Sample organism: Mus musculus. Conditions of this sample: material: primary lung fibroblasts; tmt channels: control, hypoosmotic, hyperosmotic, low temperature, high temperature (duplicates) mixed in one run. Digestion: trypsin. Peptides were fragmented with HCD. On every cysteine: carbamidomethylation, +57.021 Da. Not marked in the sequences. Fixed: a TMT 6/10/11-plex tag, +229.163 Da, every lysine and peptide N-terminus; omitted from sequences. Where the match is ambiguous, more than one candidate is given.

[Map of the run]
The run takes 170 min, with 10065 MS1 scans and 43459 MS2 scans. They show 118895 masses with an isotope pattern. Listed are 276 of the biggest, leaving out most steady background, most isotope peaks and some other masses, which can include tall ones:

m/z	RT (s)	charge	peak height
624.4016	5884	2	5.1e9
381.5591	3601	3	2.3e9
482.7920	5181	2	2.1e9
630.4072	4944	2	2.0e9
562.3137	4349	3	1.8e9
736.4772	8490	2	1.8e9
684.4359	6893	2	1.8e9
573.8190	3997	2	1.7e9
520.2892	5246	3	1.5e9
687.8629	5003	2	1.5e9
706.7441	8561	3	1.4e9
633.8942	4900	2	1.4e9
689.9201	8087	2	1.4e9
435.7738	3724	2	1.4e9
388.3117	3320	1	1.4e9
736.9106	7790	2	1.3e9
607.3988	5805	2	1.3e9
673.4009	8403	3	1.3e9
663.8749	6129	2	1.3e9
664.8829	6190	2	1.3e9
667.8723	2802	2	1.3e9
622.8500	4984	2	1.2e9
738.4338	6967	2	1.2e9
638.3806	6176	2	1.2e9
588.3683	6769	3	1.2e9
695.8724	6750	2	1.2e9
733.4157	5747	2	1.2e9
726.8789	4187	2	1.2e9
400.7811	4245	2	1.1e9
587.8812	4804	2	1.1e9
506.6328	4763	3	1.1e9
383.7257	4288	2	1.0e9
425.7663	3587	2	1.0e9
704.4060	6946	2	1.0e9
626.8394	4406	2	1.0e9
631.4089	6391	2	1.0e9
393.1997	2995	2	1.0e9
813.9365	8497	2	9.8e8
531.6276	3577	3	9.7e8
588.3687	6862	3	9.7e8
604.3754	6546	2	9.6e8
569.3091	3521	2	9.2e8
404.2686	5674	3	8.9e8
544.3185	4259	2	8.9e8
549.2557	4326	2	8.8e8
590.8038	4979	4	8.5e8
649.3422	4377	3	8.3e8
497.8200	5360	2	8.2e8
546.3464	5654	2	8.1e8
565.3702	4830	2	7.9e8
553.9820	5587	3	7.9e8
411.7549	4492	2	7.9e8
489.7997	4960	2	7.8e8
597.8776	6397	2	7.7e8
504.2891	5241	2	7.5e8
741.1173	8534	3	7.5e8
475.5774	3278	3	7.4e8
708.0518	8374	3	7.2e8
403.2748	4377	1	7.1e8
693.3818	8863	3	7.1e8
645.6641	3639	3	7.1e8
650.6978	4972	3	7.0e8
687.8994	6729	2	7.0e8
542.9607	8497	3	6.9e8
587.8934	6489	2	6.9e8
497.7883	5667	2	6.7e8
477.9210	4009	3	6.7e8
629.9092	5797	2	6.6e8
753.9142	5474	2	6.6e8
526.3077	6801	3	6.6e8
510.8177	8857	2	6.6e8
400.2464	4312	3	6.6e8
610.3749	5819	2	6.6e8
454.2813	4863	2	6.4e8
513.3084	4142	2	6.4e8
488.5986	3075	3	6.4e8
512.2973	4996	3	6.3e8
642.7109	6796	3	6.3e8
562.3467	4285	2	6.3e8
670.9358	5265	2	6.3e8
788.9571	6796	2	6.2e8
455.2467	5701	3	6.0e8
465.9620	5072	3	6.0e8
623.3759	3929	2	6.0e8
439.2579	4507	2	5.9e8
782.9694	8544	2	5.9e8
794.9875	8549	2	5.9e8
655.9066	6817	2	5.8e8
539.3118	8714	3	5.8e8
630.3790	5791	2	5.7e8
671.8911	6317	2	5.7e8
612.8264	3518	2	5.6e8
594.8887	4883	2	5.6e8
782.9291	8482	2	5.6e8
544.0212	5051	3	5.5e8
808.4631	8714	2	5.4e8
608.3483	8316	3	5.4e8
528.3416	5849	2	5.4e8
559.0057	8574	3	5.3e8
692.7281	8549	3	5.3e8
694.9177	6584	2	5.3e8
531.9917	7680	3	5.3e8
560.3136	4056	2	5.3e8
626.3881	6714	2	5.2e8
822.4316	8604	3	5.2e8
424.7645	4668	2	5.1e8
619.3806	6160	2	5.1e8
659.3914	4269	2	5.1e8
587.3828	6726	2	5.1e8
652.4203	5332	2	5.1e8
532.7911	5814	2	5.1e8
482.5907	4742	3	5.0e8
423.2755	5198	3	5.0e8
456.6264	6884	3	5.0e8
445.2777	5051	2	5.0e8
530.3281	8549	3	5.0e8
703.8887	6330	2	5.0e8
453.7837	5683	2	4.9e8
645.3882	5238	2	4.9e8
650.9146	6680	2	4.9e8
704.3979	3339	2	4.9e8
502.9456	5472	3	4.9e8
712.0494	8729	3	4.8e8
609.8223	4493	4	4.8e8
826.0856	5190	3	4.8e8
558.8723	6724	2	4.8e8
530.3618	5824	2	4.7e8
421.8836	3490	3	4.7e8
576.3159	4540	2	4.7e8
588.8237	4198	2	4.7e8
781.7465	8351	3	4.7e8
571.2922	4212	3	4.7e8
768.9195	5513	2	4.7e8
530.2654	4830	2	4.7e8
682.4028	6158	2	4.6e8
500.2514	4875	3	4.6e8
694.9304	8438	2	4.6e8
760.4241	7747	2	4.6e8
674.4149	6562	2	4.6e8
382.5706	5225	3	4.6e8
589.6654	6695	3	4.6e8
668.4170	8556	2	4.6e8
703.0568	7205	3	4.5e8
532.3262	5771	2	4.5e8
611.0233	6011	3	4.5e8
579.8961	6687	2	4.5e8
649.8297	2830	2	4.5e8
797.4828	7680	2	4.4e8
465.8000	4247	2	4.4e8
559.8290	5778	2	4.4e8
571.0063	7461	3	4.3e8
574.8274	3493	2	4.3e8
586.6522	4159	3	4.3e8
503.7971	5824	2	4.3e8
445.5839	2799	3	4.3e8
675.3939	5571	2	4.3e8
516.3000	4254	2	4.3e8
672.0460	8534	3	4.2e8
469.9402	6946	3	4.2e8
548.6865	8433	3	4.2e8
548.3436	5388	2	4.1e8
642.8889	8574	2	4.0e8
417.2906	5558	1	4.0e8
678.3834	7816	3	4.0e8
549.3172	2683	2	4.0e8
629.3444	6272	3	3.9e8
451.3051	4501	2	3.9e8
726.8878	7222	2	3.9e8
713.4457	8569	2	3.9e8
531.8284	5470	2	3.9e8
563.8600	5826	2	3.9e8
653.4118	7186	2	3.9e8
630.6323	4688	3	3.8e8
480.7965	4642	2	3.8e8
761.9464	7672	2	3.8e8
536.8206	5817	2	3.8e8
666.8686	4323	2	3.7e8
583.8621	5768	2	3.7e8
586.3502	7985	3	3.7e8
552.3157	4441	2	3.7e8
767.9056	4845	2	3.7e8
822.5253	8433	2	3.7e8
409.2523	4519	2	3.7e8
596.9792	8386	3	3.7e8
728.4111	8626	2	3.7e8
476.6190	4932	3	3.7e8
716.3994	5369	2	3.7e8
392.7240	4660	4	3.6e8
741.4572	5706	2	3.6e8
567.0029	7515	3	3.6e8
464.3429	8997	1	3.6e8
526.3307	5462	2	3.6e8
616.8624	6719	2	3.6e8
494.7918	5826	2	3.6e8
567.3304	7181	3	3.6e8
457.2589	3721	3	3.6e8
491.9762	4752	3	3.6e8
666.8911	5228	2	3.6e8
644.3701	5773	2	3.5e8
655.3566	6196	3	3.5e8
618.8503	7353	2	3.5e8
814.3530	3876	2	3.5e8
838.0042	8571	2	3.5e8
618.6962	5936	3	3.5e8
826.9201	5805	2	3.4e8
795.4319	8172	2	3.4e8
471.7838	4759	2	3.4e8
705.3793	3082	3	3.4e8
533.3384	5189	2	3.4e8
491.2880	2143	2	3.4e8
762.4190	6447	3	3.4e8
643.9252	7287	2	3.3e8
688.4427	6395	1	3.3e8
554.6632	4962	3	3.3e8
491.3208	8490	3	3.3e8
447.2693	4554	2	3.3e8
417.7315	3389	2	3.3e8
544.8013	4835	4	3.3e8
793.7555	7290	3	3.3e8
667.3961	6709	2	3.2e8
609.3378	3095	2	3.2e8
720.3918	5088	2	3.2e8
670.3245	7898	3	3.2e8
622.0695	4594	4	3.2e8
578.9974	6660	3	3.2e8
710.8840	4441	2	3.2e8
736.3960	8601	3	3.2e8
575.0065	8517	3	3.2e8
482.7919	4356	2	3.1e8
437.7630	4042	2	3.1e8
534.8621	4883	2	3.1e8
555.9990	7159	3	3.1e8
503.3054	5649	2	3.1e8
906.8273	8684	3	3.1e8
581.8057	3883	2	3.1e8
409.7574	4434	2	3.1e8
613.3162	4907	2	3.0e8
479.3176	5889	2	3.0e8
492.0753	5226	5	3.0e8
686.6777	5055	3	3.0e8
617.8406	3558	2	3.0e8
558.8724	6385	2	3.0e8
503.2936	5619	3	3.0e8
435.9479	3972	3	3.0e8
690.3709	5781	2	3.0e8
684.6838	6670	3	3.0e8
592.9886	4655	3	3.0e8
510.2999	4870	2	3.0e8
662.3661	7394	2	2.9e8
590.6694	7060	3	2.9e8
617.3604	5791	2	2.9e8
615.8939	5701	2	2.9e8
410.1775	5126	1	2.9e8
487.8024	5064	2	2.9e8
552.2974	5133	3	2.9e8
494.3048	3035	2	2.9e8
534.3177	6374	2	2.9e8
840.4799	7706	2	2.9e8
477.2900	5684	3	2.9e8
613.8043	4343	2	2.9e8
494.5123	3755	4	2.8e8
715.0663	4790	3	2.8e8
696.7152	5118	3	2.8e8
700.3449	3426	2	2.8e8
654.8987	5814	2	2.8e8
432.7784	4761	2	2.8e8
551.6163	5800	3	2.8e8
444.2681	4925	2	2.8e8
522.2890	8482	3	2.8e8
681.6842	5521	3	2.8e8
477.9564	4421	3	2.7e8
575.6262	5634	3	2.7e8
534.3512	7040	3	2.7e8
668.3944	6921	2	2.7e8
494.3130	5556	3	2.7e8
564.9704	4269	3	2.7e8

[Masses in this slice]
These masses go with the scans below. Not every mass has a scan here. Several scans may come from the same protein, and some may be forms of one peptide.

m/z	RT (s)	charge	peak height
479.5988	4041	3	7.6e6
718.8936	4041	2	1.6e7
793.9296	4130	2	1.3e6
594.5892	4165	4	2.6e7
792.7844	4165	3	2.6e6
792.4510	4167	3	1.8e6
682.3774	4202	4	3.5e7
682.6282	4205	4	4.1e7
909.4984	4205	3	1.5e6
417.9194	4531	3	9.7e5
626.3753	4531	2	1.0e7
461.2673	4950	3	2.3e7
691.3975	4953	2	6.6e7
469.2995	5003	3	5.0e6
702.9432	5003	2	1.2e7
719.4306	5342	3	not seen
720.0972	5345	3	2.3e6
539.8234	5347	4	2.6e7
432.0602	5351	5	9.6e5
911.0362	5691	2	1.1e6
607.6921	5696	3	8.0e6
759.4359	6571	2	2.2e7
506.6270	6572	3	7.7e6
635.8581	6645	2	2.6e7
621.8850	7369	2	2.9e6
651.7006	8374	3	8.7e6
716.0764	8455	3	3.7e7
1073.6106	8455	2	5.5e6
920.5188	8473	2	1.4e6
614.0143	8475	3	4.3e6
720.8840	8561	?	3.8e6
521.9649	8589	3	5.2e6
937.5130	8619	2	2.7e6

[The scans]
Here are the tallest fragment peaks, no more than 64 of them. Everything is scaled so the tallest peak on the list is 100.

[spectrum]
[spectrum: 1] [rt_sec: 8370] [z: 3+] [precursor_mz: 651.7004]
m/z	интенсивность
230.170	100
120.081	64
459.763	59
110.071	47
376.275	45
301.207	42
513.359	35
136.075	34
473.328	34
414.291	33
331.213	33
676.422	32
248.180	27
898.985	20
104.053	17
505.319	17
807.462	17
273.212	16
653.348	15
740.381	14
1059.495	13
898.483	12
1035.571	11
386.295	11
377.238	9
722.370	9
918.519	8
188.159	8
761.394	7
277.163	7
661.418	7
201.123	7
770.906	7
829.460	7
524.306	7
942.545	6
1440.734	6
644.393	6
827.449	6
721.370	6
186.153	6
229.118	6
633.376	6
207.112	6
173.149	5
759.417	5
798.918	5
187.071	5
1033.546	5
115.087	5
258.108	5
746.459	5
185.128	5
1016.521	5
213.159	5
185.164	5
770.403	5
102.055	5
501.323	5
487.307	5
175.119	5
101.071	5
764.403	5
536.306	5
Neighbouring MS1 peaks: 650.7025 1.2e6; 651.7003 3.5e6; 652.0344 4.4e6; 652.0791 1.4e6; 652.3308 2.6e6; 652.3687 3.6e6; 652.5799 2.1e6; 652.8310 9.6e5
Putative IDs:
1. AIVYMIDAADREK (99%)
What each peak is: 376.275: y_1 +K, 505.319: y_2 +E, 661.418: y_3 +R, 331.213: y_3 2+, 918.519: y_6 +AAD, 459.763: y_6 2+, 1033.546: y_7 +D, 1440.734: y_10 +YMI, 770.403: y_11 2+ +V, 301.207: b_1 +A, 414.291: b_2 +I, 513.359: b_3 +V, 676.422: b_4 +Y, 807.462: b_5 +M, 1035.571: b_7 +ID, 487.307: y_2-H2O, 644.393: y_3-NH3, 759.417: y_4-NH3, 1016.521: y_7-NH3, 761.394: y_11-H2O 2+, 273.212: a_1, 386.295: a_2, 185.164: int IV-CO, 187.071: int DA, 201.123: int ID-CO, 213.159: int IV, 229.118: int ID, 258.108: int DAA, 102.055: imm(E), 104.053: imm(M), 136.075: imm(Y), 230.170: intact tag, 770.906: y_11 2+ isotope

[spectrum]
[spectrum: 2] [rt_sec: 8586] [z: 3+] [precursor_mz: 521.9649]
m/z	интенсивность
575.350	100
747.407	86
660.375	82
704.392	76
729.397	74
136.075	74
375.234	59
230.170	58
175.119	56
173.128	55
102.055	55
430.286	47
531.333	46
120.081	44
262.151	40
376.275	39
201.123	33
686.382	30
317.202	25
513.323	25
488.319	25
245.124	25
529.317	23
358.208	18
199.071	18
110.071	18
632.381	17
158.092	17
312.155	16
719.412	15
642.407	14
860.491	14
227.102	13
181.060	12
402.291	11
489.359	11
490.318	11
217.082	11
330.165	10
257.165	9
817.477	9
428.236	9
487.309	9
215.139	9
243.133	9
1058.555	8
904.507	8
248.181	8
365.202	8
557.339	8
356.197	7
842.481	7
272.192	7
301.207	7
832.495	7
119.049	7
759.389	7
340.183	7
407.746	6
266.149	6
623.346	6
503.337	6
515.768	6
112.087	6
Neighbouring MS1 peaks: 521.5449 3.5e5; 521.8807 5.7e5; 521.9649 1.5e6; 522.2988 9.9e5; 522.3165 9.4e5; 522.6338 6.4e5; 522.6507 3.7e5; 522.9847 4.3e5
Putative IDs:
1. SLTESLESILSR (99%)
What each peak is: 175.119: y_1 +R, 262.151: y_2 +S, 375.234: y_3 +L, 488.319: y_4 +I, 575.350: y_5 +S, 704.392: y_6 +E, 817.477: y_7 +L, 904.507: y_8 +S, 317.202: b_1 +S, 430.286: b_2 +L, 531.333: b_3 +T, 660.375: b_4 +E, 747.407: b_5 +S, 860.491: b_6 +L, 158.092: y_1-NH3, 245.124: y_2-NH3, 358.208: y_3-NH3, 557.339: y_5-H2O, 686.382: y_6-H2O, 513.323: b_3-H2O, 729.397: b_5-H2O, 842.481: b_6-H2O, 1058.555: b_8-H2O, 402.291: a_2, 503.337: a_3, 632.381: a_4, 719.412: a_5, 832.495: a_6, 173.128: int SL-CO, 199.071: int ES-H2O, 201.123: int SL, 215.139: int LT, 217.082: int ES, 243.133: int LE, 312.155: int ESL-H2O, 330.165: int ESL, 102.055: imm(E), 112.087: imm(R-NH3), 230.170: intact tag

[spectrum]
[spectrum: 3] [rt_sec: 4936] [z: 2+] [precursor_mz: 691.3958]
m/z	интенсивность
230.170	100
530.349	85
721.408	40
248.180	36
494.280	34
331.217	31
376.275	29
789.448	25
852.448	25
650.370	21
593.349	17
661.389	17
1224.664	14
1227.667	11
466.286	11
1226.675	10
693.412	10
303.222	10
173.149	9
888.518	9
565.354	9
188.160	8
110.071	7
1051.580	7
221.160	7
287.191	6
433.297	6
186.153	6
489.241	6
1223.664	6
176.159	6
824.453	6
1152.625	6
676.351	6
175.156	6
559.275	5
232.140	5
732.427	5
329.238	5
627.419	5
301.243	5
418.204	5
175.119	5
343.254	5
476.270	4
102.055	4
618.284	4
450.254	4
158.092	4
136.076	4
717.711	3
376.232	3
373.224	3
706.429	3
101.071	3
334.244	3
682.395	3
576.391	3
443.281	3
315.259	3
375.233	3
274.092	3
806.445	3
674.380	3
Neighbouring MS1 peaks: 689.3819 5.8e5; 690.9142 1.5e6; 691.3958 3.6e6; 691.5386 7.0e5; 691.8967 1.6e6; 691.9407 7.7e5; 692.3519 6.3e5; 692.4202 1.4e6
Putative IDs:
1. TYVGAMPGK (99%)
What each peak is: 376.275: y_1 +K, 433.297: y_2 +G, 530.349: y_3 +P, 661.389: y_4 +M, 732.427: y_5 +A, 789.448: y_6 +G, 888.518: y_7 +V, 1051.580: y_8 +Y, 331.217: b_1 +T, 494.280: b_2 +Y, 593.349: b_3 +V, 650.370: b_4 +G, 721.408: b_5 +A, 852.448: b_6 +M, 476.270: b_2-H2O, 303.222: a_1, 466.286: a_2, 565.354: a_3, 693.412: a_5, 824.453: a_6, 682.395: precursor-H2O 2+, 136.076: imm(Y), 230.170: intact tag

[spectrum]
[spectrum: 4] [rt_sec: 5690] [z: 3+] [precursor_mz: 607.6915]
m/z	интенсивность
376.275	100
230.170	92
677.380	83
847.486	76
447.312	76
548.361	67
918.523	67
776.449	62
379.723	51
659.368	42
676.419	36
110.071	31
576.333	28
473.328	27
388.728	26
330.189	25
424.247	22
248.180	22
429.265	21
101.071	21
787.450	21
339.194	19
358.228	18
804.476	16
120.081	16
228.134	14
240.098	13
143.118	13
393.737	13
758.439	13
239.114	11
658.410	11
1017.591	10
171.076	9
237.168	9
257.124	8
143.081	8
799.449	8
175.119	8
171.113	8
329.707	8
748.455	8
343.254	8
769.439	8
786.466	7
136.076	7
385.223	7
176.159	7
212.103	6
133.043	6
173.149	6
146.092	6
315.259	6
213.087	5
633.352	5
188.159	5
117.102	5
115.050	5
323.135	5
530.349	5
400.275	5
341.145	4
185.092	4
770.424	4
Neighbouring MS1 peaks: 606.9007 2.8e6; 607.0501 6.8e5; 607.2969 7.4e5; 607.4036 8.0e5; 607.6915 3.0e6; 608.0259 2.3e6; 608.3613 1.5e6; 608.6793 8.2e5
Putative IDs:
1. QAFTVAAVQQTAK (99%)
What each peak is: 376.275: y_1 +K, 447.312: y_2 +A, 548.361: y_3 +T, 676.419: y_4 +Q, 804.476: y_5 +Q, 358.228: b_1 +Q, 429.265: b_2 +A, 576.333: b_3 +F, 677.380: b_4 +T, 776.449: b_5 +V, 847.486: b_6 +A, 918.523: b_7 +A, 1017.591: b_8 +V, 530.349: y_3-H2O, 658.410: y_4-H2O, 329.707: y_4-H2O 2+, 786.466: y_5-H2O, 787.450: y_5-NH3, 393.737: y_5-H2O 2+, 659.368: b_4-H2O, 758.439: b_5-H2O, 748.455: a_5, 143.081: int AA, 143.118: int VA-CO, 171.113: int VA, 228.134: int VQ, 257.124: int QQ, 101.071: imm(Q), 120.081: imm(F), 230.170: intact tag

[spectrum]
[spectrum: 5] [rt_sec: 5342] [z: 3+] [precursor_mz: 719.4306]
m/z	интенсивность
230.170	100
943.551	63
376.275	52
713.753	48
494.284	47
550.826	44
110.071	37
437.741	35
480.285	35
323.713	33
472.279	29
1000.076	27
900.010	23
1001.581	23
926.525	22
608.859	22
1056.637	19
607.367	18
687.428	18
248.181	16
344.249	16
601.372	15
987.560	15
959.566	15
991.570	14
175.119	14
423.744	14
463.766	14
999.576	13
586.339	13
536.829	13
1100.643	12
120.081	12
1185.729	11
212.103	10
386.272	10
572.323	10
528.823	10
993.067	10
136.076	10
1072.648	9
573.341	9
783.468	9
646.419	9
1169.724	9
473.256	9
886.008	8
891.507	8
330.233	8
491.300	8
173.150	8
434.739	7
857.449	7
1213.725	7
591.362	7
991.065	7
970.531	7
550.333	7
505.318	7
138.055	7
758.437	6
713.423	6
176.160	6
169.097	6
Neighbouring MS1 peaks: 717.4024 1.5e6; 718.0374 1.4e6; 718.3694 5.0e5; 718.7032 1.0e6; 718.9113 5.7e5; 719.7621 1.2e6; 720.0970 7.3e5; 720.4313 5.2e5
Putative IDs:
1. RAGVTCIILPAENRK (99%)
What each peak is: 376.275: y_1 +K, 646.419: y_3 +NR, 323.713: y_3 2+, 943.551: y_6 +PAE, 472.279: y_6 2+, 1056.637: y_7 +L, 528.823: y_7 2+, 1169.724: y_8 +I, 886.008: y_14 2+, 386.272: b_1 +R, 437.741: b_6 2+, 987.560: b_7 +I, 494.284: b_7 2+, 1100.643: b_8 +I, 550.826: b_8 2+, 1213.725: b_9 +L, 607.367: b_9 2+, 758.437: y_4-NH3, 926.525: y_6-NH3, 463.766: y_6-NH3 2+, 857.449: b_6-NH3, 970.531: b_7-NH3, 959.566: a_7, 1072.648: a_8, 1185.729: a_9, 713.423: precursor-H2O 3+, 713.753: precursor-NH3 3+, 169.097: int PA, 230.170: intact tag

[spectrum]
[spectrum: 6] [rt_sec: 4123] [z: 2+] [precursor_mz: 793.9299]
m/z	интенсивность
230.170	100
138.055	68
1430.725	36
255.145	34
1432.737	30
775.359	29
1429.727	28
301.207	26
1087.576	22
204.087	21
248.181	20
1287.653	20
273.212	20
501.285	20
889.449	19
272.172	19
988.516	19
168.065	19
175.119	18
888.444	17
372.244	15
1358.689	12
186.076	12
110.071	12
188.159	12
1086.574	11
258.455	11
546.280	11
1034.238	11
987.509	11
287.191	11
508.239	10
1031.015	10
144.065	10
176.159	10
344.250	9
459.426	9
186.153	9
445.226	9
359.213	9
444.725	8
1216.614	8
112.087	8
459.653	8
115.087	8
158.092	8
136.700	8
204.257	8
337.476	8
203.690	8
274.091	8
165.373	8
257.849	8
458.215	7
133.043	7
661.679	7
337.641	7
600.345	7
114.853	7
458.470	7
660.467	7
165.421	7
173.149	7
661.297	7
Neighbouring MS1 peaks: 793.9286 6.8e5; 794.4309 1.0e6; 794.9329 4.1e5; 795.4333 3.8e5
Putative IDs:
1. AAECNIVVTQPR (99%)
What each peak is: 175.119: y_1 +R, 272.172: y_2 +P, 600.345: y_5 +VTQ, 301.207: b_1 +A, 372.244: b_2 +A, 501.285: b_3 +E, 775.359: b_5 +CN, 888.444: b_6 +I, 987.509: b_7 +V, 1086.574: b_8 +V, 158.092: y_1-NH3, 255.145: y_2-NH3, 273.212: a_1, 344.250: a_2, 112.087: imm(R-NH3), 133.043: imm(C(cam)), 230.170: intact tag

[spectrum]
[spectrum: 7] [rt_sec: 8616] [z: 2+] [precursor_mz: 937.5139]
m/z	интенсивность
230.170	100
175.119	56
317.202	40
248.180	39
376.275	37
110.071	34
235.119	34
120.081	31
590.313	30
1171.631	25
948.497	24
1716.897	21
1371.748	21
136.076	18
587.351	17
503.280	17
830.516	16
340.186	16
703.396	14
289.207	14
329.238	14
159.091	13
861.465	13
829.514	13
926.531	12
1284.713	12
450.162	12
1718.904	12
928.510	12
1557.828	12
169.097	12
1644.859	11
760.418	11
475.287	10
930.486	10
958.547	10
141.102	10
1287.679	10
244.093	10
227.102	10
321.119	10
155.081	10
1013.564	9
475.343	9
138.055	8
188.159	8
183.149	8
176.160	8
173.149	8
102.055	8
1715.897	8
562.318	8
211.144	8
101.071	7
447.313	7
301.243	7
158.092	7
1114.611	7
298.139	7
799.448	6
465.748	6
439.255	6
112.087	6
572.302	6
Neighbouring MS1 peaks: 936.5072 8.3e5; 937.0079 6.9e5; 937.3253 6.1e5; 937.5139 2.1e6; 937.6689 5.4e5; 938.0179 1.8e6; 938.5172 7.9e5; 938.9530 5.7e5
Putative IDs:
1. SWSLGTSPLEVLAER (99%)
What each peak is: 175.119: y_1 +R, 587.351: y_5, 926.531: y_8 +PLE, 1013.564: y_9 +S, 1114.611: y_10 +T, 1171.631: y_11 +G, 1284.713: y_12 +L, 1371.748: y_13 +S, 1557.828: y_14 +W, 317.202: b_1 +S, 503.280: b_2 +W, 590.313: b_3 +S, 703.396: b_4 +L, 760.418: b_5 +G, 861.465: b_6 +T, 948.497: b_7 +S, 1287.679: b_10 +PLE, 158.092: y_1-NH3, 572.302: b_3-H2O, 930.486: b_7-H2O, 289.207: a_1, 475.287: a_2, 562.318: a_3, 928.510: precursor-H2O 2+, 183.149: int PL-CO, 211.144: int PL, 340.186: int PLE, 439.255: int PLEV, 102.055: imm(E), 112.087: imm(R-NH3), 159.091: imm(W), 230.170: intact tag

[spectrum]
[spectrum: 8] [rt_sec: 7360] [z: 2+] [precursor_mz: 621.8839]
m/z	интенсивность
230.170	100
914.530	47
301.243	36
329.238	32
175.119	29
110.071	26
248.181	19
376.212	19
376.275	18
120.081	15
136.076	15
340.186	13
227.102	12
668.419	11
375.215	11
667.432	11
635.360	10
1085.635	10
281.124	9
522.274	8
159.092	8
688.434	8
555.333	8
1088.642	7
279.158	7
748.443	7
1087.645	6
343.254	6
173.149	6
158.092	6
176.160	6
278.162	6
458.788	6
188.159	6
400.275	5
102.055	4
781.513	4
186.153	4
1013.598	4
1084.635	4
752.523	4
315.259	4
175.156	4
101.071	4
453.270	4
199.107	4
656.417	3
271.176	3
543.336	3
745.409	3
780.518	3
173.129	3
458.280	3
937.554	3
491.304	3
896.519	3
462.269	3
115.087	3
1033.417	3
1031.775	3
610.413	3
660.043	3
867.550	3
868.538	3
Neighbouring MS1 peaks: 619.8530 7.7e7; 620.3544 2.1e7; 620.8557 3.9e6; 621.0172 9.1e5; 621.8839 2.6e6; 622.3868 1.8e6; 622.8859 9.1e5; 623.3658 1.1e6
Putative IDs:
1. VPEIISSIR (99%)
What each peak is: 175.119: y_1 +R, 462.269: y_4 +SSI, 688.434: y_6 +II, 914.530: y_8 +PE, 329.238: b_1 +V, 555.333: b_3 +PE, 668.419: b_4 +I, 868.538: b_6 +IS, 158.092: y_1-NH3, 271.176: y_2-NH3, 896.519: y_8-H2O, 937.554: b_7-H2O, 301.243: a_1, 340.186: int PEI, 453.270: int PEII, 102.055: imm(E), 230.170: intact tag

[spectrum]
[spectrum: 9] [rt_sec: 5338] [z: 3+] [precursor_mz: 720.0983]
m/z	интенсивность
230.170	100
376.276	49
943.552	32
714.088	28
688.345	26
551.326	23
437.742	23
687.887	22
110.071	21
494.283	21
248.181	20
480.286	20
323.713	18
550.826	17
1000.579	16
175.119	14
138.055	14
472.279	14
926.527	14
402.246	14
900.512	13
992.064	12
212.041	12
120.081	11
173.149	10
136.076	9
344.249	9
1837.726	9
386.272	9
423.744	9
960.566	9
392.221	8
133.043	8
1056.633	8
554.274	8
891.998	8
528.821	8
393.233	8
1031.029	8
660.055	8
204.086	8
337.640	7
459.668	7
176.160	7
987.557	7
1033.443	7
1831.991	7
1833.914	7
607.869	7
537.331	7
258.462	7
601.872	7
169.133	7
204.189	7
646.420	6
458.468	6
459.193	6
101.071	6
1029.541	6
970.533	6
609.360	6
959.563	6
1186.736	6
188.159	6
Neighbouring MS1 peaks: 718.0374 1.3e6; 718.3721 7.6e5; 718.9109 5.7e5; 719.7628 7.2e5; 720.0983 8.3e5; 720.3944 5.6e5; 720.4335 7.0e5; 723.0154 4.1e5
Putative IDs:
1. RAGVTCIILPAENRK via the M+2 peak (99%)
What each peak is: 376.276: y_1 +K, 646.420: y_3 +NR, 323.713: y_3 2+, 943.552: y_6 +PAE, 472.279: y_6 2+, 1056.633: y_7 +L, 528.821: y_7 2+, 386.272: b_1 +R, 437.742: b_6 2+, 987.557: b_7 +I, 494.283: b_7 2+, 550.826: b_8 2+ +I, 926.527: y_6-NH3, 970.533: b_7-NH3, 959.563: a_7, 133.043: imm(C(cam)), 230.170: intact tag, 551.326: b_8 2+ isotope, 960.566: a_7 isotope

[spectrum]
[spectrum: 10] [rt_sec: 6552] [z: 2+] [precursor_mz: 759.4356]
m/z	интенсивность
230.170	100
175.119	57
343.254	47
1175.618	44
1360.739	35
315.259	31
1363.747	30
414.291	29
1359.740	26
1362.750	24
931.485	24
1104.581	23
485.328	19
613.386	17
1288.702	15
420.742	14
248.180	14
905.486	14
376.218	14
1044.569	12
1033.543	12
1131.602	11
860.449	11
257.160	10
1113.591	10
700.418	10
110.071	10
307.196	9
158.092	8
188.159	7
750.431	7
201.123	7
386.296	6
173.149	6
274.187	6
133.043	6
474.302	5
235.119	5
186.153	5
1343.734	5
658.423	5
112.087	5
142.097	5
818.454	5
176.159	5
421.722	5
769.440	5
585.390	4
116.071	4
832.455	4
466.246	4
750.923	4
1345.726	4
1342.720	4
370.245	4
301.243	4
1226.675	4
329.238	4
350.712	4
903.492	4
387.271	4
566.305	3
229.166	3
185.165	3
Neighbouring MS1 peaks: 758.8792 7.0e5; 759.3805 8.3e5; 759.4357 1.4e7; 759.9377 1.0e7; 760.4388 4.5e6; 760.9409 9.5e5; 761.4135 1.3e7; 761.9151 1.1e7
Putative IDs:
1. LAAQSCALSLVR (99%)
What each peak is: 175.119: y_1 +R, 274.187: y_2 +V, 387.271: y_3 +L, 474.302: y_4 +S, 658.423: y_6 +AL, 818.454: y_7 +C, 905.486: y_8 +S, 1033.543: y_9 +Q, 1104.581: y_10 +A, 1175.618: y_11 +A, 343.254: b_1 +L, 414.291: b_2 +A, 485.328: b_3 +A, 613.386: b_4 +Q, 700.418: b_5 +S, 860.449: b_6 +C, 931.485: b_7 +A, 1044.569: b_8 +L, 1131.602: b_9 +S, 158.092: y_1-NH3, 257.160: y_2-NH3, 370.245: y_3-NH3, 1113.591: b_9-H2O, 1226.675: b_10-H2O, 315.259: a_1, 386.296: a_2, 585.390: a_4, 832.455: a_6, 903.492: a_7, 750.431: precursor-H2O 2+, 750.923: precursor-NH3 2+, 201.123: int LS, 112.087: imm(R-NH3), 133.043: imm(C(cam)), 230.170: intact tag

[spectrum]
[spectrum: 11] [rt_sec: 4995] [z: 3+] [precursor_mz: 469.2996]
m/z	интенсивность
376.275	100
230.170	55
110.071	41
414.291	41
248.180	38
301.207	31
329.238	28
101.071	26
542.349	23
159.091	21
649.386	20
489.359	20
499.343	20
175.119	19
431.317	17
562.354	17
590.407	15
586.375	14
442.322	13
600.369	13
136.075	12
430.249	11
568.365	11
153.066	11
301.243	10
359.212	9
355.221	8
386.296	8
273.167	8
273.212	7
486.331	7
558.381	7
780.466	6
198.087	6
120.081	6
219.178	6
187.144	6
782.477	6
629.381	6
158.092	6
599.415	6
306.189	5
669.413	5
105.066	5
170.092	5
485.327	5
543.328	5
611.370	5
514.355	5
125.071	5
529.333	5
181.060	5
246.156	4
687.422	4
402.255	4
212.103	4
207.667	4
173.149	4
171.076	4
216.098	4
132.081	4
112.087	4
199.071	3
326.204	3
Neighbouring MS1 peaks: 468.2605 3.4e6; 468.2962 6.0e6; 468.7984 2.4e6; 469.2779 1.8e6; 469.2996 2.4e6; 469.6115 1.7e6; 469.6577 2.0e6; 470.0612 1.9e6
Putative IDs:
1. VIGSTQTIK via the M+1 peak (99%)
What each peak is: 376.275: y_1 +K, 489.359: y_2 +I, 590.407: y_3 +T, 329.238: b_1 +V, 442.322: b_2 +I, 499.343: b_3 +G, 586.375: b_4 +S, 687.422: b_5 +T, 568.365: b_4-H2O, 669.413: b_5-H2O, 301.243: a_1, 558.381: a_4, 101.071: imm(Q), 230.170: intact tag

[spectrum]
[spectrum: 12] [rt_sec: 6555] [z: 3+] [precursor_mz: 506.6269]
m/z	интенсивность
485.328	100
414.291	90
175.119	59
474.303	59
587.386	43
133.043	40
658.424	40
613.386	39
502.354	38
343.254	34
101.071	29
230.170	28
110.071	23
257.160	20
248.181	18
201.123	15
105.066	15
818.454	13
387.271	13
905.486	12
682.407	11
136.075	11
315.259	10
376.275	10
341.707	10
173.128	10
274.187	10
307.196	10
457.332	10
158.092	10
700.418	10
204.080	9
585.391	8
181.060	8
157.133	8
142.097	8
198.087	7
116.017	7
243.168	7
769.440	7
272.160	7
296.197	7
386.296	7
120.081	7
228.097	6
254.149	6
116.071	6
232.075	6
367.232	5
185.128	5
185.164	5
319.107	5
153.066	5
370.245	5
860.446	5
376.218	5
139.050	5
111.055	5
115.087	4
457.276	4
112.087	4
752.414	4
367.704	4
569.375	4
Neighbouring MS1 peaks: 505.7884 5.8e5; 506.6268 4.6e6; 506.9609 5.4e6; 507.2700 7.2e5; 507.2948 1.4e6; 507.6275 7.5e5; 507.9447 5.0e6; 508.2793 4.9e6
Same neutral mass as scan 10, in a different charge state and at about the same time. Recurring here: scan 10's b_6, y_1, y_2, y_3, y_4, y_6, y_7 and y_8.
Putative IDs:
1. LAAQSCALSLVR (99%)
What each peak is: 175.119: y_1 +R, 274.187: y_2 +V, 387.271: y_3 +L, 474.303: y_4 +S, 587.386: y_5 +L, 658.424: y_6 +A, 818.454: y_7 +C, 905.486: y_8 +S, 343.254: b_1 +L, 414.291: b_2 +A, 485.328: b_3 +A, 613.386: b_4 +Q, 700.418: b_5 +S, 860.446: b_6 +C, 158.092: y_1-NH3, 257.160: y_2-NH3, 370.245: y_3-NH3, 457.276: y_4-NH3, 569.375: y_5-H2O, 682.407: b_5-H2O, 315.259: a_1, 386.296: a_2, 457.332: a_3, 585.391: a_4, 157.133: int AL-CO, 173.128: int LS-CO, 185.128: int AL, 201.123: int LS, 204.080: int CA-CO, 232.075: int CA, 254.149: int ALS-H2O, 272.160: int ALS, 319.107: int SCA, 101.071: imm(Q), 112.087: imm(R-NH3), 133.043: imm(C(cam)), 230.170: intact tag

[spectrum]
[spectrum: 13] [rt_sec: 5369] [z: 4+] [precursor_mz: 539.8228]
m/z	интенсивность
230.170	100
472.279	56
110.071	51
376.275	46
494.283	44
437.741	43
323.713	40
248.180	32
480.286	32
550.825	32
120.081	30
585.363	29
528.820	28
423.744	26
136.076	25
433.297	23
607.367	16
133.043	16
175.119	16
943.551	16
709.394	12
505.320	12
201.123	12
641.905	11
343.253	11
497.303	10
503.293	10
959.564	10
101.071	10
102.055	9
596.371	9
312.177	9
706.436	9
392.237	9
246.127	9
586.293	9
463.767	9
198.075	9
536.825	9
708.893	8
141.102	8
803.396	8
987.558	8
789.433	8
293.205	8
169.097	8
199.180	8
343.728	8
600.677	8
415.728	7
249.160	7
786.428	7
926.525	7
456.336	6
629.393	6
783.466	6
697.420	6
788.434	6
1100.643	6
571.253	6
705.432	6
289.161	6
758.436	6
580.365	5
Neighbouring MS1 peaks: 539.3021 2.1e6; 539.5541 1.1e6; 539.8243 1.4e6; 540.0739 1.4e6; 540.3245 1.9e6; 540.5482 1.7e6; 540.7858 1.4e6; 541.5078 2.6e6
Same neutral mass as scan 5, in a different charge state and at about the same time. Recurring here: that scan's b_8, b_8 2+, b_9 2+, y_1, y_3 2+, y_6, y_6 2+ and y_7 2+.
Putative IDs:
1. RAGVTCIILPAENRK (90%)
What each peak is: 376.275: y_1 +K, 323.713: y_3 2+ +NR, 943.551: y_6 +PAE, 472.279: y_6 2+, 528.820: y_7 2+ +L, 585.363: y_8 2+ +I, 641.905: y_9 2+ +I, 437.741: b_6 2+, 987.558: b_7 +I, 494.283: b_7 2+, 1100.643: b_8 +I, 550.825: b_8 2+, 607.367: b_9 2+ +L, 629.393: y_3-NH3, 758.436: y_4-NH3, 926.525: y_6-NH3, 463.767: y_6-NH3 2+, 497.303: b_3-NH3, 596.371: b_4-NH3, 697.420: b_5-NH3, 959.564: a_7, 141.102: int PA-CO, 169.097: int PA, 201.123: int VT, 102.055: imm(E), 133.043: imm(C(cam)), 230.170: intact tag

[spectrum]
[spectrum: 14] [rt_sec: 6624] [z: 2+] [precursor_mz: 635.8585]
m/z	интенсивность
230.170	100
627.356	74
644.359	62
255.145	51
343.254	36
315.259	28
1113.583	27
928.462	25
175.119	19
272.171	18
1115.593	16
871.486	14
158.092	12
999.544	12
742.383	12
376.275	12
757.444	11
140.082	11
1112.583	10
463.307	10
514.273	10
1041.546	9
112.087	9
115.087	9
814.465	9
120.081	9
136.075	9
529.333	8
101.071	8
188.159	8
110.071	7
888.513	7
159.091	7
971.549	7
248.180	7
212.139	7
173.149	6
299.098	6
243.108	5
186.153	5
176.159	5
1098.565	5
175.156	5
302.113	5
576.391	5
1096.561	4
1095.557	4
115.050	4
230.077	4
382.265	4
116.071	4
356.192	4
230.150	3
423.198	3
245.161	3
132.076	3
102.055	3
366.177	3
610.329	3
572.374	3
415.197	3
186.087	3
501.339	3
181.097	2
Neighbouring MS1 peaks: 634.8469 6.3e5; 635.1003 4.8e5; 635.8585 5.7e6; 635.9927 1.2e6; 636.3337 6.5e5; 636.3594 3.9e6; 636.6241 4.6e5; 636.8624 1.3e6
Putative IDs:
1. IWDIGGQPR (80%)
2. LWDIGGQPR (15%)
What each peak is, taking the likeliest candidate: 175.119: y_1 +R, 272.171: y_2 +P, 514.273: y_5 +GGQ, 627.356: y_6 +I, 742.383: y_7 +D, 928.462: y_8 +W, 343.254: b_1 +I, 529.333: b_2 +W, 644.359: b_3 +D, 757.444: b_4 +I, 814.465: b_5 +G, 871.486: b_6 +G, 999.544: b_7 +Q, 158.092: y_1-NH3, 255.145: y_2-NH3, 610.329: y_6-NH3, 315.259: a_1, 501.339: a_2, 971.549: a_7, 115.050: int GG, 186.087: int GQ, 243.108: int GGQ, 302.113: int WD, 356.192: int IGGQ, 415.197: int WDI, 101.071: imm(Q), 112.087: imm(R-NH3), 159.091: imm(W), 230.170: intact tag

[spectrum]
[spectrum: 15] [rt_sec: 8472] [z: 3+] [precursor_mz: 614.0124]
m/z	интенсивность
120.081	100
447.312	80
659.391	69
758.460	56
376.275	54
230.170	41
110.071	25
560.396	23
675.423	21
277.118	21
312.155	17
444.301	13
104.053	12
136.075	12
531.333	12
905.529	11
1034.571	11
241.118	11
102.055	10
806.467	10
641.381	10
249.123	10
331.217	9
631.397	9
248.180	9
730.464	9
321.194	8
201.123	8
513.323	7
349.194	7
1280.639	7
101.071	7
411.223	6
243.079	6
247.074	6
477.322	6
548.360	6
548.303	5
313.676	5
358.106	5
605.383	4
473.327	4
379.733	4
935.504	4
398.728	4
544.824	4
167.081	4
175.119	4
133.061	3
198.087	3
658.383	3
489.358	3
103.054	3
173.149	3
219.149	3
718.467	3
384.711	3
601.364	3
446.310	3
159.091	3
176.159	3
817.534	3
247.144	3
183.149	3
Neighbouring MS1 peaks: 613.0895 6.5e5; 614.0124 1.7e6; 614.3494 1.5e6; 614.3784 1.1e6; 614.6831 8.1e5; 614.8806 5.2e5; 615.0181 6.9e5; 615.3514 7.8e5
Putative IDs:
1. TISQVFEMDIAK (99%)
What each peak is: 376.275: y_1 +K, 447.312: y_2 +A, 560.396: y_3 +I, 675.423: y_4 +D, 806.467: y_5 +M, 935.504: y_6 +E, 331.217: b_1 +T, 444.301: b_2 +I, 531.333: b_3 +S, 659.391: b_4 +Q, 758.460: b_5 +V, 905.529: b_6 +F, 1034.571: b_7 +E, 1280.639: b_9 +MD, 513.323: b_3-H2O, 641.381: b_4-H2O, 631.397: a_4, 730.464: a_5, 201.123: int IS, 219.149: int VF-CO, 247.074: int MD, 247.144: int VF, 249.123: int FE-CO, 277.118: int FE, 101.071: imm(Q), 102.055: imm(E), 104.053: imm(M), 120.081: imm(F), 230.170: intact tag

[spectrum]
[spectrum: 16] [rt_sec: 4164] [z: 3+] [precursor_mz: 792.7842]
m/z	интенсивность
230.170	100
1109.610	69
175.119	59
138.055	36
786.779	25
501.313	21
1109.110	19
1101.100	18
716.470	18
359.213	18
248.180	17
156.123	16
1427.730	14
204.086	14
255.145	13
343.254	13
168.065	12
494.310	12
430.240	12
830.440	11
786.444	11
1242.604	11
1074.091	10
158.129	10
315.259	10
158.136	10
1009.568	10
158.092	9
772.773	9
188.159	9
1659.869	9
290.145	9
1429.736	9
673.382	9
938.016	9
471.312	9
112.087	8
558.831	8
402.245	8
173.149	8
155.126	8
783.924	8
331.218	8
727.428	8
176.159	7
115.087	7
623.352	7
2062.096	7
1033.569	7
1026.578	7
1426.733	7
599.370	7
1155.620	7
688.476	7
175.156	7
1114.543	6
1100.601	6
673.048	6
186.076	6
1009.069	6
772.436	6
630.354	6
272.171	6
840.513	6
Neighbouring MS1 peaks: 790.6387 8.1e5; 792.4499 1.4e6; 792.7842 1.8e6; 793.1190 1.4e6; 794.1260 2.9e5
Putative IDs:
1. EKPSTEEEKEVGGLR via the M+1 peak (99%)
What each peak is: 175.119: y_1 +R, 402.245: y_4 +GGL, 501.313: y_5 +V, 630.354: y_6 +E, 494.310: y_7 2+ +K, 558.831: y_8 2+ +E, 623.352: y_9 2+ +E, 1659.869: y_13, 830.440: y_13 2+, 1009.069: y_14 2+ +K, 673.048: y_14 3+, 359.213: b_1 +E, 716.470: b_2 +K, 938.016: b_10 2+, 158.092: y_1-NH3, 331.218: a_1, 688.476: a_2, 786.444: precursor-H2O 3+, 786.779: precursor-NH3 3+, 112.087: imm(R-NH3), 230.170: intact tag, 673.382: y_14 3+ isotope, 1009.568: y_14 2+ isotope

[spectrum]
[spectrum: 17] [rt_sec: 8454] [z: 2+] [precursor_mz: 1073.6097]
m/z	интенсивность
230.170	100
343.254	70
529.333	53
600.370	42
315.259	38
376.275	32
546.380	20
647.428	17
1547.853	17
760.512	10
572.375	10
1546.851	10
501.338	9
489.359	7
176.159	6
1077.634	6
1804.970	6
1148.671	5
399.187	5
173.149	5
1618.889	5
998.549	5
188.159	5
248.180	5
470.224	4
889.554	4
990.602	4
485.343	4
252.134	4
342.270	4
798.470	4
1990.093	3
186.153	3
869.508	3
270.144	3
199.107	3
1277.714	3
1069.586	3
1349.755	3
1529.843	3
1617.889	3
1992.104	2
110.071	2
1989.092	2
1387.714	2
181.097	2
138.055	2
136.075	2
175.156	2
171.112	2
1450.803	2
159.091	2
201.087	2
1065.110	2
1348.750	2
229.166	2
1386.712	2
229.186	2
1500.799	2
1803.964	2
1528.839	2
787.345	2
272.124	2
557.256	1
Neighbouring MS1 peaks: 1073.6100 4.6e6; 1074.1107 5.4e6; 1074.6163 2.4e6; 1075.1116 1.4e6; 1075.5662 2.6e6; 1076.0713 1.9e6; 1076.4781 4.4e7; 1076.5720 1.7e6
Putative IDs:
1. IWAPTAEASTELTGLK (99%)
What each peak is: 376.275: y_1 +K, 489.359: y_2 +L, 546.380: y_3 +G, 647.428: y_4 +T, 760.512: y_5 +L, 889.554: y_6 +E, 990.602: y_7 +T, 1077.634: y_8 +S, 1148.671: y_9 +A, 1277.714: y_10 +E, 1348.750: y_11 +A, 1546.851: y_13 +PT, 1617.889: y_14 +A, 1803.964: y_15 +W, 343.254: b_1 +I, 529.333: b_2 +W, 600.370: b_3 +A, 798.470: b_5 +PT, 869.508: b_6 +A, 998.549: b_7 +E, 1069.586: b_8 +A, 1386.712: b_11 +STE, 1528.839: y_13-H2O, 315.259: a_1, 501.338: a_2, 572.375: a_3, 171.112: int GL, 181.097: int PT-H2O, 199.107: int PT, 201.087: int AE, 252.134: int APT-H2O, 270.144: int APT, 272.124: int AEA, 399.187: int PTAE, 470.224: int PTAEA, 557.256: int PTAEAS, 159.091: imm(W), 230.170: intact tag, 1349.755: y_11 isotope, 1387.714: b_11 isotope, 1529.843: y_13-H2O isotope, 1547.853: y_13 isotope, 1618.889: y_14 isotope

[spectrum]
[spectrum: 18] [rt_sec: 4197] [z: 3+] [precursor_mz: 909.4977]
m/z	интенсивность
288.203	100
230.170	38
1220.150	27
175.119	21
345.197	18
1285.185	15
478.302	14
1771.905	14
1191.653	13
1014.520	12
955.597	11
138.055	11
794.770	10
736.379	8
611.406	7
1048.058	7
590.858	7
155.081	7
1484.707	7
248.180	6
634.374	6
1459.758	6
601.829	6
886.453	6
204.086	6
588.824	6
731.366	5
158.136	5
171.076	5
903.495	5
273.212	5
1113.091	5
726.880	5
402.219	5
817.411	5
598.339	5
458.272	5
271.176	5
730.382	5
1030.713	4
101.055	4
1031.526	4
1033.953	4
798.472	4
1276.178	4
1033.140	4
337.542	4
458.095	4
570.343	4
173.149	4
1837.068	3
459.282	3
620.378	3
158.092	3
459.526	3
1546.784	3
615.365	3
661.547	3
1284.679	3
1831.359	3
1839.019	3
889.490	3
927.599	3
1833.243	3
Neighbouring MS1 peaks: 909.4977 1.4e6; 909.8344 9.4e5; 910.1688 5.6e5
Putative IDs:
1. DGPVKPQSPEEEKAGSDLR (90%)
What each peak is: 175.119: y_1 +R, 288.203: y_2 +L, 1459.758: y_11, 730.382: y_11 2+, 1546.784: y_12 +S, 1771.905: y_14 +PQ, 886.453: y_14 2+, 1191.653: y_18 2+, 794.770: y_18 3+, 345.197: b_1 +D, 402.219: b_2 +G, 598.339: b_4 +PV, 955.597: b_5 +K, 478.302: b_5 2+, 590.858: b_7 2+ +PQ, 634.374: b_8 2+ +S, 1220.150: b_17 2+, 158.092: y_1-NH3, 271.176: y_2-NH3, 570.343: a_4, 927.599: a_5, 903.495: precursor-H2O 3+, 155.081: int GP, 611.406: int GPVK, 615.365: int EKAG, 230.170: intact tag

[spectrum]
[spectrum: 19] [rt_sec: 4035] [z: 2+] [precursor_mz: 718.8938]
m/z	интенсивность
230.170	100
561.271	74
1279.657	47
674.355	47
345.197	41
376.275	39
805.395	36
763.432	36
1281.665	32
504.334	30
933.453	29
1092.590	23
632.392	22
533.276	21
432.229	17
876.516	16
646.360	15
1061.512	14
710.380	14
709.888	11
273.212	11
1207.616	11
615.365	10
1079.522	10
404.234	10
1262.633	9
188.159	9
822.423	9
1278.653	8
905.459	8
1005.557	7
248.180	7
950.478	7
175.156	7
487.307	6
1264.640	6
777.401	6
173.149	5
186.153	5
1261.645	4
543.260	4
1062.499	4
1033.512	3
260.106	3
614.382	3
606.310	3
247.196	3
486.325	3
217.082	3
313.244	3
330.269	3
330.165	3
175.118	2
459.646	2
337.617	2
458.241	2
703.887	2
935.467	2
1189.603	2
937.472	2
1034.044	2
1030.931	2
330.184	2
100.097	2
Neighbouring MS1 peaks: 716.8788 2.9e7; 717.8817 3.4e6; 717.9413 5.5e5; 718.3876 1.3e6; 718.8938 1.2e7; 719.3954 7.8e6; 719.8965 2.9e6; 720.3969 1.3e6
Putative IDs:
1. DSEIMQQK (99%)
What each peak is: 376.275: y_1 +K, 504.334: y_2 +Q, 632.392: y_3 +Q, 763.432: y_4 +M, 876.516: y_5 +I, 1005.557: y_6 +E, 1092.590: y_7 +S, 345.197: b_1 +D, 432.229: b_2 +S, 561.271: b_3 +E, 674.355: b_4 +I, 805.395: b_5 +M, 933.453: b_6 +Q, 1061.512: b_7 +Q, 486.325: y_2-H2O, 487.307: y_2-NH3, 614.382: y_3-H2O, 615.365: y_3-NH3, 543.260: b_3-H2O, 404.234: a_2, 533.276: a_3, 646.360: a_4, 777.401: a_5, 905.459: a_6, 1033.512: a_7, 709.888: precursor-H2O 2+, 710.380: precursor-NH3 2+, 217.082: int SE, 260.106: int MQ, 330.165: int SEI, 230.170: intact tag

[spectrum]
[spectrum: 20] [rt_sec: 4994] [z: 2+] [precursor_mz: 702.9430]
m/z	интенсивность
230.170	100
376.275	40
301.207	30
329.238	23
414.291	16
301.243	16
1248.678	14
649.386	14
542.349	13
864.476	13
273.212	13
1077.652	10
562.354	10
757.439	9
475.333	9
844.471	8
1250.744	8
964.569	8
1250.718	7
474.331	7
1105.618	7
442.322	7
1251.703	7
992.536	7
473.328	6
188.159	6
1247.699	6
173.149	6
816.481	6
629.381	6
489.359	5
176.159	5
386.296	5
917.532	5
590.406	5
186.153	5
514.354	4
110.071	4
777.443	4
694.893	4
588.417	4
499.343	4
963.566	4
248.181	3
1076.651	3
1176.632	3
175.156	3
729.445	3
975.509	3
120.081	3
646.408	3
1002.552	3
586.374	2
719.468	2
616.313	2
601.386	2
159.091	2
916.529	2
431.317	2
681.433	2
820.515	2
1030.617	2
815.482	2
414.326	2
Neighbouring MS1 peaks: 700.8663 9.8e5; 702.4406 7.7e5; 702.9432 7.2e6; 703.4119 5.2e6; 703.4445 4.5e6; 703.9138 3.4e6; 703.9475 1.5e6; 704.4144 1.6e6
Putative IDs:
1. VIGSTQTIK (99%)
What each peak is: 376.275: y_1 +K, 489.359: y_2 +I, 590.406: y_3 +T, 963.566: y_7, 1076.651: y_8 +I, 329.238: b_1 +V, 442.322: b_2 +I, 499.343: b_3 +G, 586.374: b_4 +S, 815.482: b_6 +TQ, 916.529: b_7 +T, 301.243: a_1, 414.326: a_2, 230.170: intact tag
Likely interfering peptide: ALQSQSWK, charge 2, m/z 703.41; its peaks: 414.291: b_2, 542.349: b_3, 562.354: y_2, 629.381: b_4, 649.386: y_3, 757.439: b_5, 777.443: y_4, 844.471: b_6, 864.476: y_5, 992.536: y_6, 1105.618: y_7

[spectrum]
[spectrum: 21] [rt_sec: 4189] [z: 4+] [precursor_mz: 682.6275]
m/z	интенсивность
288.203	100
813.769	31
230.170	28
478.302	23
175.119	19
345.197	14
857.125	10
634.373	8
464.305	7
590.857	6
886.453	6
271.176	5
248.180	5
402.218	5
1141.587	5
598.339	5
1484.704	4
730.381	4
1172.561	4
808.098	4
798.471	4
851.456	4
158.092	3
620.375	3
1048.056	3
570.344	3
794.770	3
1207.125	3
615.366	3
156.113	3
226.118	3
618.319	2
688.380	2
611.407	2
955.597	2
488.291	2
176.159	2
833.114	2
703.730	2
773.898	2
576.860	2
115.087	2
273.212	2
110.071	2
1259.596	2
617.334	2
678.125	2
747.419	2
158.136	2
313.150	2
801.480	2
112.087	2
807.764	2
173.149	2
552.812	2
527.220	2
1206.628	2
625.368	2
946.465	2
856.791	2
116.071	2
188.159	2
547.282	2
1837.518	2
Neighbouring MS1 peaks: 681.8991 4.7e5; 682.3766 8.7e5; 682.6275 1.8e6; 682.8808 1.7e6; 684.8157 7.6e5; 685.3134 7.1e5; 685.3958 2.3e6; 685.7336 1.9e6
Putative IDs:
1. DGPVKPQSPEEEKAGSDLR via the M+1 peak (99%)
What each peak is: 175.119: y_1 +R, 288.203: y_2 +L, 547.282: y_5 +GSD, 618.319: y_6 +A, 488.291: y_7 2+ +K, 552.812: y_8 2+ +E, 617.334: y_9 2+ +E, 730.381: y_11 2+ +PE, 773.898: y_12 2+ +S, 886.453: y_14 2+ +PQ, 794.770: y_18 3+, 345.197: b_1 +D, 402.218: b_2 +G, 598.339: b_4 +PV, 955.597: b_5 +K, 478.302: b_5 2+, 590.857: b_7 2+ +PQ, 634.373: b_8 2+ +S, 747.419: b_10 2+ +PE, 703.730: b_13 3+ +EEK, 813.769: b_17 3+, 851.456: b_18 3+ +L, 158.092: y_1-NH3, 271.176: y_2-NH3, 625.368: b_8-H2O 2+, 570.344: a_4, 678.125: precursor-NH3 4+, 226.118: int PQ, 313.150: int PQS, 611.407: int GPVK, 615.366: int EKAG, 112.087: imm(R-NH3), 230.170: intact tag

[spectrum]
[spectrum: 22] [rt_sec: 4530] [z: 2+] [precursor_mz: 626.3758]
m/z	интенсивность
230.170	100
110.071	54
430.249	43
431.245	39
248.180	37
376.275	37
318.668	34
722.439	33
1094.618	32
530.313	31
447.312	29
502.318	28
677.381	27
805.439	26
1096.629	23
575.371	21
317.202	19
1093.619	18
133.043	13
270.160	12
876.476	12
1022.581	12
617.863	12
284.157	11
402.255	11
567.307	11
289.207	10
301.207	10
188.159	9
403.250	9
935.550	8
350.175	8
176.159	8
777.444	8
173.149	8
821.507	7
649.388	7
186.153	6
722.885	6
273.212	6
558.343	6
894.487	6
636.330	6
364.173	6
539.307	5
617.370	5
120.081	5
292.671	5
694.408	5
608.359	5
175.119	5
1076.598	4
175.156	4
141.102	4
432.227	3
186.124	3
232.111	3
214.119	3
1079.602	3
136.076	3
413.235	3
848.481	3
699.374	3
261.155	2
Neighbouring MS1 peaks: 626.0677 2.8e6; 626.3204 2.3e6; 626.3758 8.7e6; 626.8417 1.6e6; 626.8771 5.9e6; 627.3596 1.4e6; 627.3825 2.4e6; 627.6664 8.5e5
Putative IDs:
1. SNVFQAK (99%)
What each peak is: 376.275: y_1 +K, 447.312: y_2 +A, 575.371: y_3 +Q, 722.439: y_4 +F, 821.507: y_5 +V, 935.550: y_6 +N, 317.202: b_1 +S, 431.245: b_2 +N, 530.313: b_3 +V, 677.381: b_4 +F, 805.439: b_5 +Q, 876.476: b_6 +A, 558.343: y_3-NH3, 413.235: b_2-H2O, 289.207: a_1, 403.250: a_2, 502.318: a_3, 649.388: a_4, 777.444: a_5, 848.481: a_6, 617.370: precursor-H2O 2+, 617.863: precursor-NH3 2+, 120.081: imm(F), 230.170: intact tag

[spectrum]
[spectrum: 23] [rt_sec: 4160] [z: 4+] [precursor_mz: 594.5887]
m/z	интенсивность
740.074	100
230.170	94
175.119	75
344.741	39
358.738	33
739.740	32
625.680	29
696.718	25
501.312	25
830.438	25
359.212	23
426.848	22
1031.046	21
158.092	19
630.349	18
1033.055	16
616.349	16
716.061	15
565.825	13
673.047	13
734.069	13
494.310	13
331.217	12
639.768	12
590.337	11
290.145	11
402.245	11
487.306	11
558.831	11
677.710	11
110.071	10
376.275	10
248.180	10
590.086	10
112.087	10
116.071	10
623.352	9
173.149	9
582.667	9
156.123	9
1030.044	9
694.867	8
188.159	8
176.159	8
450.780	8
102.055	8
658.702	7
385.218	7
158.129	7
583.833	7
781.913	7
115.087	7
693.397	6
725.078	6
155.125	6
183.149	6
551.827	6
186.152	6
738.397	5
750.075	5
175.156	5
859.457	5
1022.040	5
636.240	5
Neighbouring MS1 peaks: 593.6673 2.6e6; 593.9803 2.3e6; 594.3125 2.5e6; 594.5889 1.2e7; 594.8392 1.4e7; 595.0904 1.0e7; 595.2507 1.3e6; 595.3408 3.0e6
Putative IDs:
1. EKPSTEEEKEVGGLR (99%)
What each peak is: 175.119: y_1 +R, 402.245: y_4 +GGL, 501.312: y_5 +V, 630.349: y_6 +E, 494.310: y_7 2+ +K, 558.831: y_8 2+ +E, 623.352: y_9 2+ +E, 738.397: y_11 2+ +TE, 781.913: y_12 2+ +S, 830.438: y_13 2+ +P, 673.047: y_14 3+ +K, 359.212: b_1 +E, 358.738: b_2 2+ +K, 450.780: b_4 2+ +PS, 565.825: b_6 2+ +TE, 694.867: b_8 2+ +EE, 582.667: b_9 3+ +K, 625.680: b_10 3+ +E, 658.702: b_11 3+ +V, 677.710: b_12 3+ +G, 696.718: b_13 3+ +G, 158.092: y_1-NH3, 385.218: y_4-NH3, 331.217: a_1, 590.086: precursor-H2O 4+, 590.337: precursor-NH3 4+, 487.306: int EK, 616.349: int EEK, 102.055: imm(E), 112.087: imm(R-NH3), 230.170: intact tag

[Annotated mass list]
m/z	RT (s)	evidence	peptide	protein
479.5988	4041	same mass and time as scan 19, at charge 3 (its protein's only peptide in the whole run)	DSEIMQQK	Serf1 (or a close relative) (rests on one peptide)
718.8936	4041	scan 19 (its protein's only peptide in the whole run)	DSEIMQQK	Serf1 (or a close relative) (rests on one peptide)
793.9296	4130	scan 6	AAECNIVVTQPR	Dhx9
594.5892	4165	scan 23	EKPSTEEEKEVGGLR	Slc39a7
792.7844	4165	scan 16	EKPSTEEEKEVGGLR via the M+1 peak	Slc39a7
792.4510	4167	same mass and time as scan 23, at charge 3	EKPSTEEEKEVGGLR	Slc39a7
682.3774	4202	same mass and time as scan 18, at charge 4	DGPVKPQSPEEEKAGSDLR	Slc39a7
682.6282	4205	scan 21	DGPVKPQSPEEEKAGSDLR via the M+1 peak	Slc39a7
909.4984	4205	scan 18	DGPVKPQSPEEEKAGSDLR	Slc39a7
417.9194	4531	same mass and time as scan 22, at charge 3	SNVFQAK	Dcaf8
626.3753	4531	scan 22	SNVFQAK	Dcaf8
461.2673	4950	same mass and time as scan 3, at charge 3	TYVGAMPGK	Lonp1
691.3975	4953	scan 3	TYVGAMPGK	Lonp1
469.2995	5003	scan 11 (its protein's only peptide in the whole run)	VIGSTQTIK via the M+1 peak	Ces2g (rests on one peptide)
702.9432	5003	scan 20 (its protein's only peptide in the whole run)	VIGSTQTIK	Ces2g (rests on one peptide)
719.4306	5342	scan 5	RAGVTCIILPAENRK	Lonp1
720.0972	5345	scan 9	RAGVTCIILPAENRK via the M+2 peak	Lonp1
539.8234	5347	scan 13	RAGVTCIILPAENRK	Lonp1
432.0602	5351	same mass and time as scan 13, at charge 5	RAGVTCIILPAENRK	Lonp1
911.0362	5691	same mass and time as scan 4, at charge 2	QAFTVAAVQQTAK	Tbc1d1
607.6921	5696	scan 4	QAFTVAAVQQTAK	Tbc1d1
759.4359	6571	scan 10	LAAQSCALSLVR	Dhx9
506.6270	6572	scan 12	LAAQSCALSLVR	Dhx9
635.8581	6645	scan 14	IWDIGGQPR (I or L uncertain)	Arl8b (or a close relative)
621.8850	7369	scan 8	VPEIISSIR	Tbc1d1
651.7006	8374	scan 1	AIVYMIDAADREK	Arl8b
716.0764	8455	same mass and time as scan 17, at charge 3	IWAPTAEASTELTGLK	Dcaf8
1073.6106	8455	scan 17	IWAPTAEASTELTGLK	Dcaf8
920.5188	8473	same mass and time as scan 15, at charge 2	TISQVFEMDIAK	Tbc1d1
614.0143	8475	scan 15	TISQVFEMDIAK	Tbc1d1
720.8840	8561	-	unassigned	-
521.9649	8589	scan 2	SLTESLESILSR	Tbc1d1
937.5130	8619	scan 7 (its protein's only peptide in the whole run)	SWSLGTSPLEVLAER	Mical3 (rests on one peptide)

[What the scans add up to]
- Scans 1 and 14: 2 peptides of ADP-ribosylation factor-like protein 8B (Arl8b, Q9CQW2). These scans cover residues 69-77 and 91-103 of its 186 residues. 1 of the peptides could also come from a close relative.
- Scans 2, 4, 8 and 15: 4 peptides of TBC1 domain family member 1 (Tbc1d1, Q60949). These scans cover residues 140-148, 363-375, 497-508 and 1128-1139 of its 1255 residues.
- Scans 3, 5, 9 and 13: 2 peptides of Lon protease homolog, mitochondrial (Lonp1, Q8CGK3). These scans cover residues 553-561 and 893-907 of its 949 residues.
- Scans 6, 10 and 12: 2 peptides of ATP-dependent RNA helicase A (Dhx9, O70133). These scans cover residues 239-250 and 437-448 of its 1380 residues.
- Scans 16, 18, 21 and 23: 2 peptides of Zinc transporter SLC39A7 (Slc39a7, Q31125). These scans cover residues 280-294 and 305-323 of its 476 residues.
- Scans 17 and 22: 2 peptides of DDB1- and CUL4-associated factor 8 (Dcaf8, Q8N7N5). These scans cover residues 231-237 and 498-513 of its 591 residues.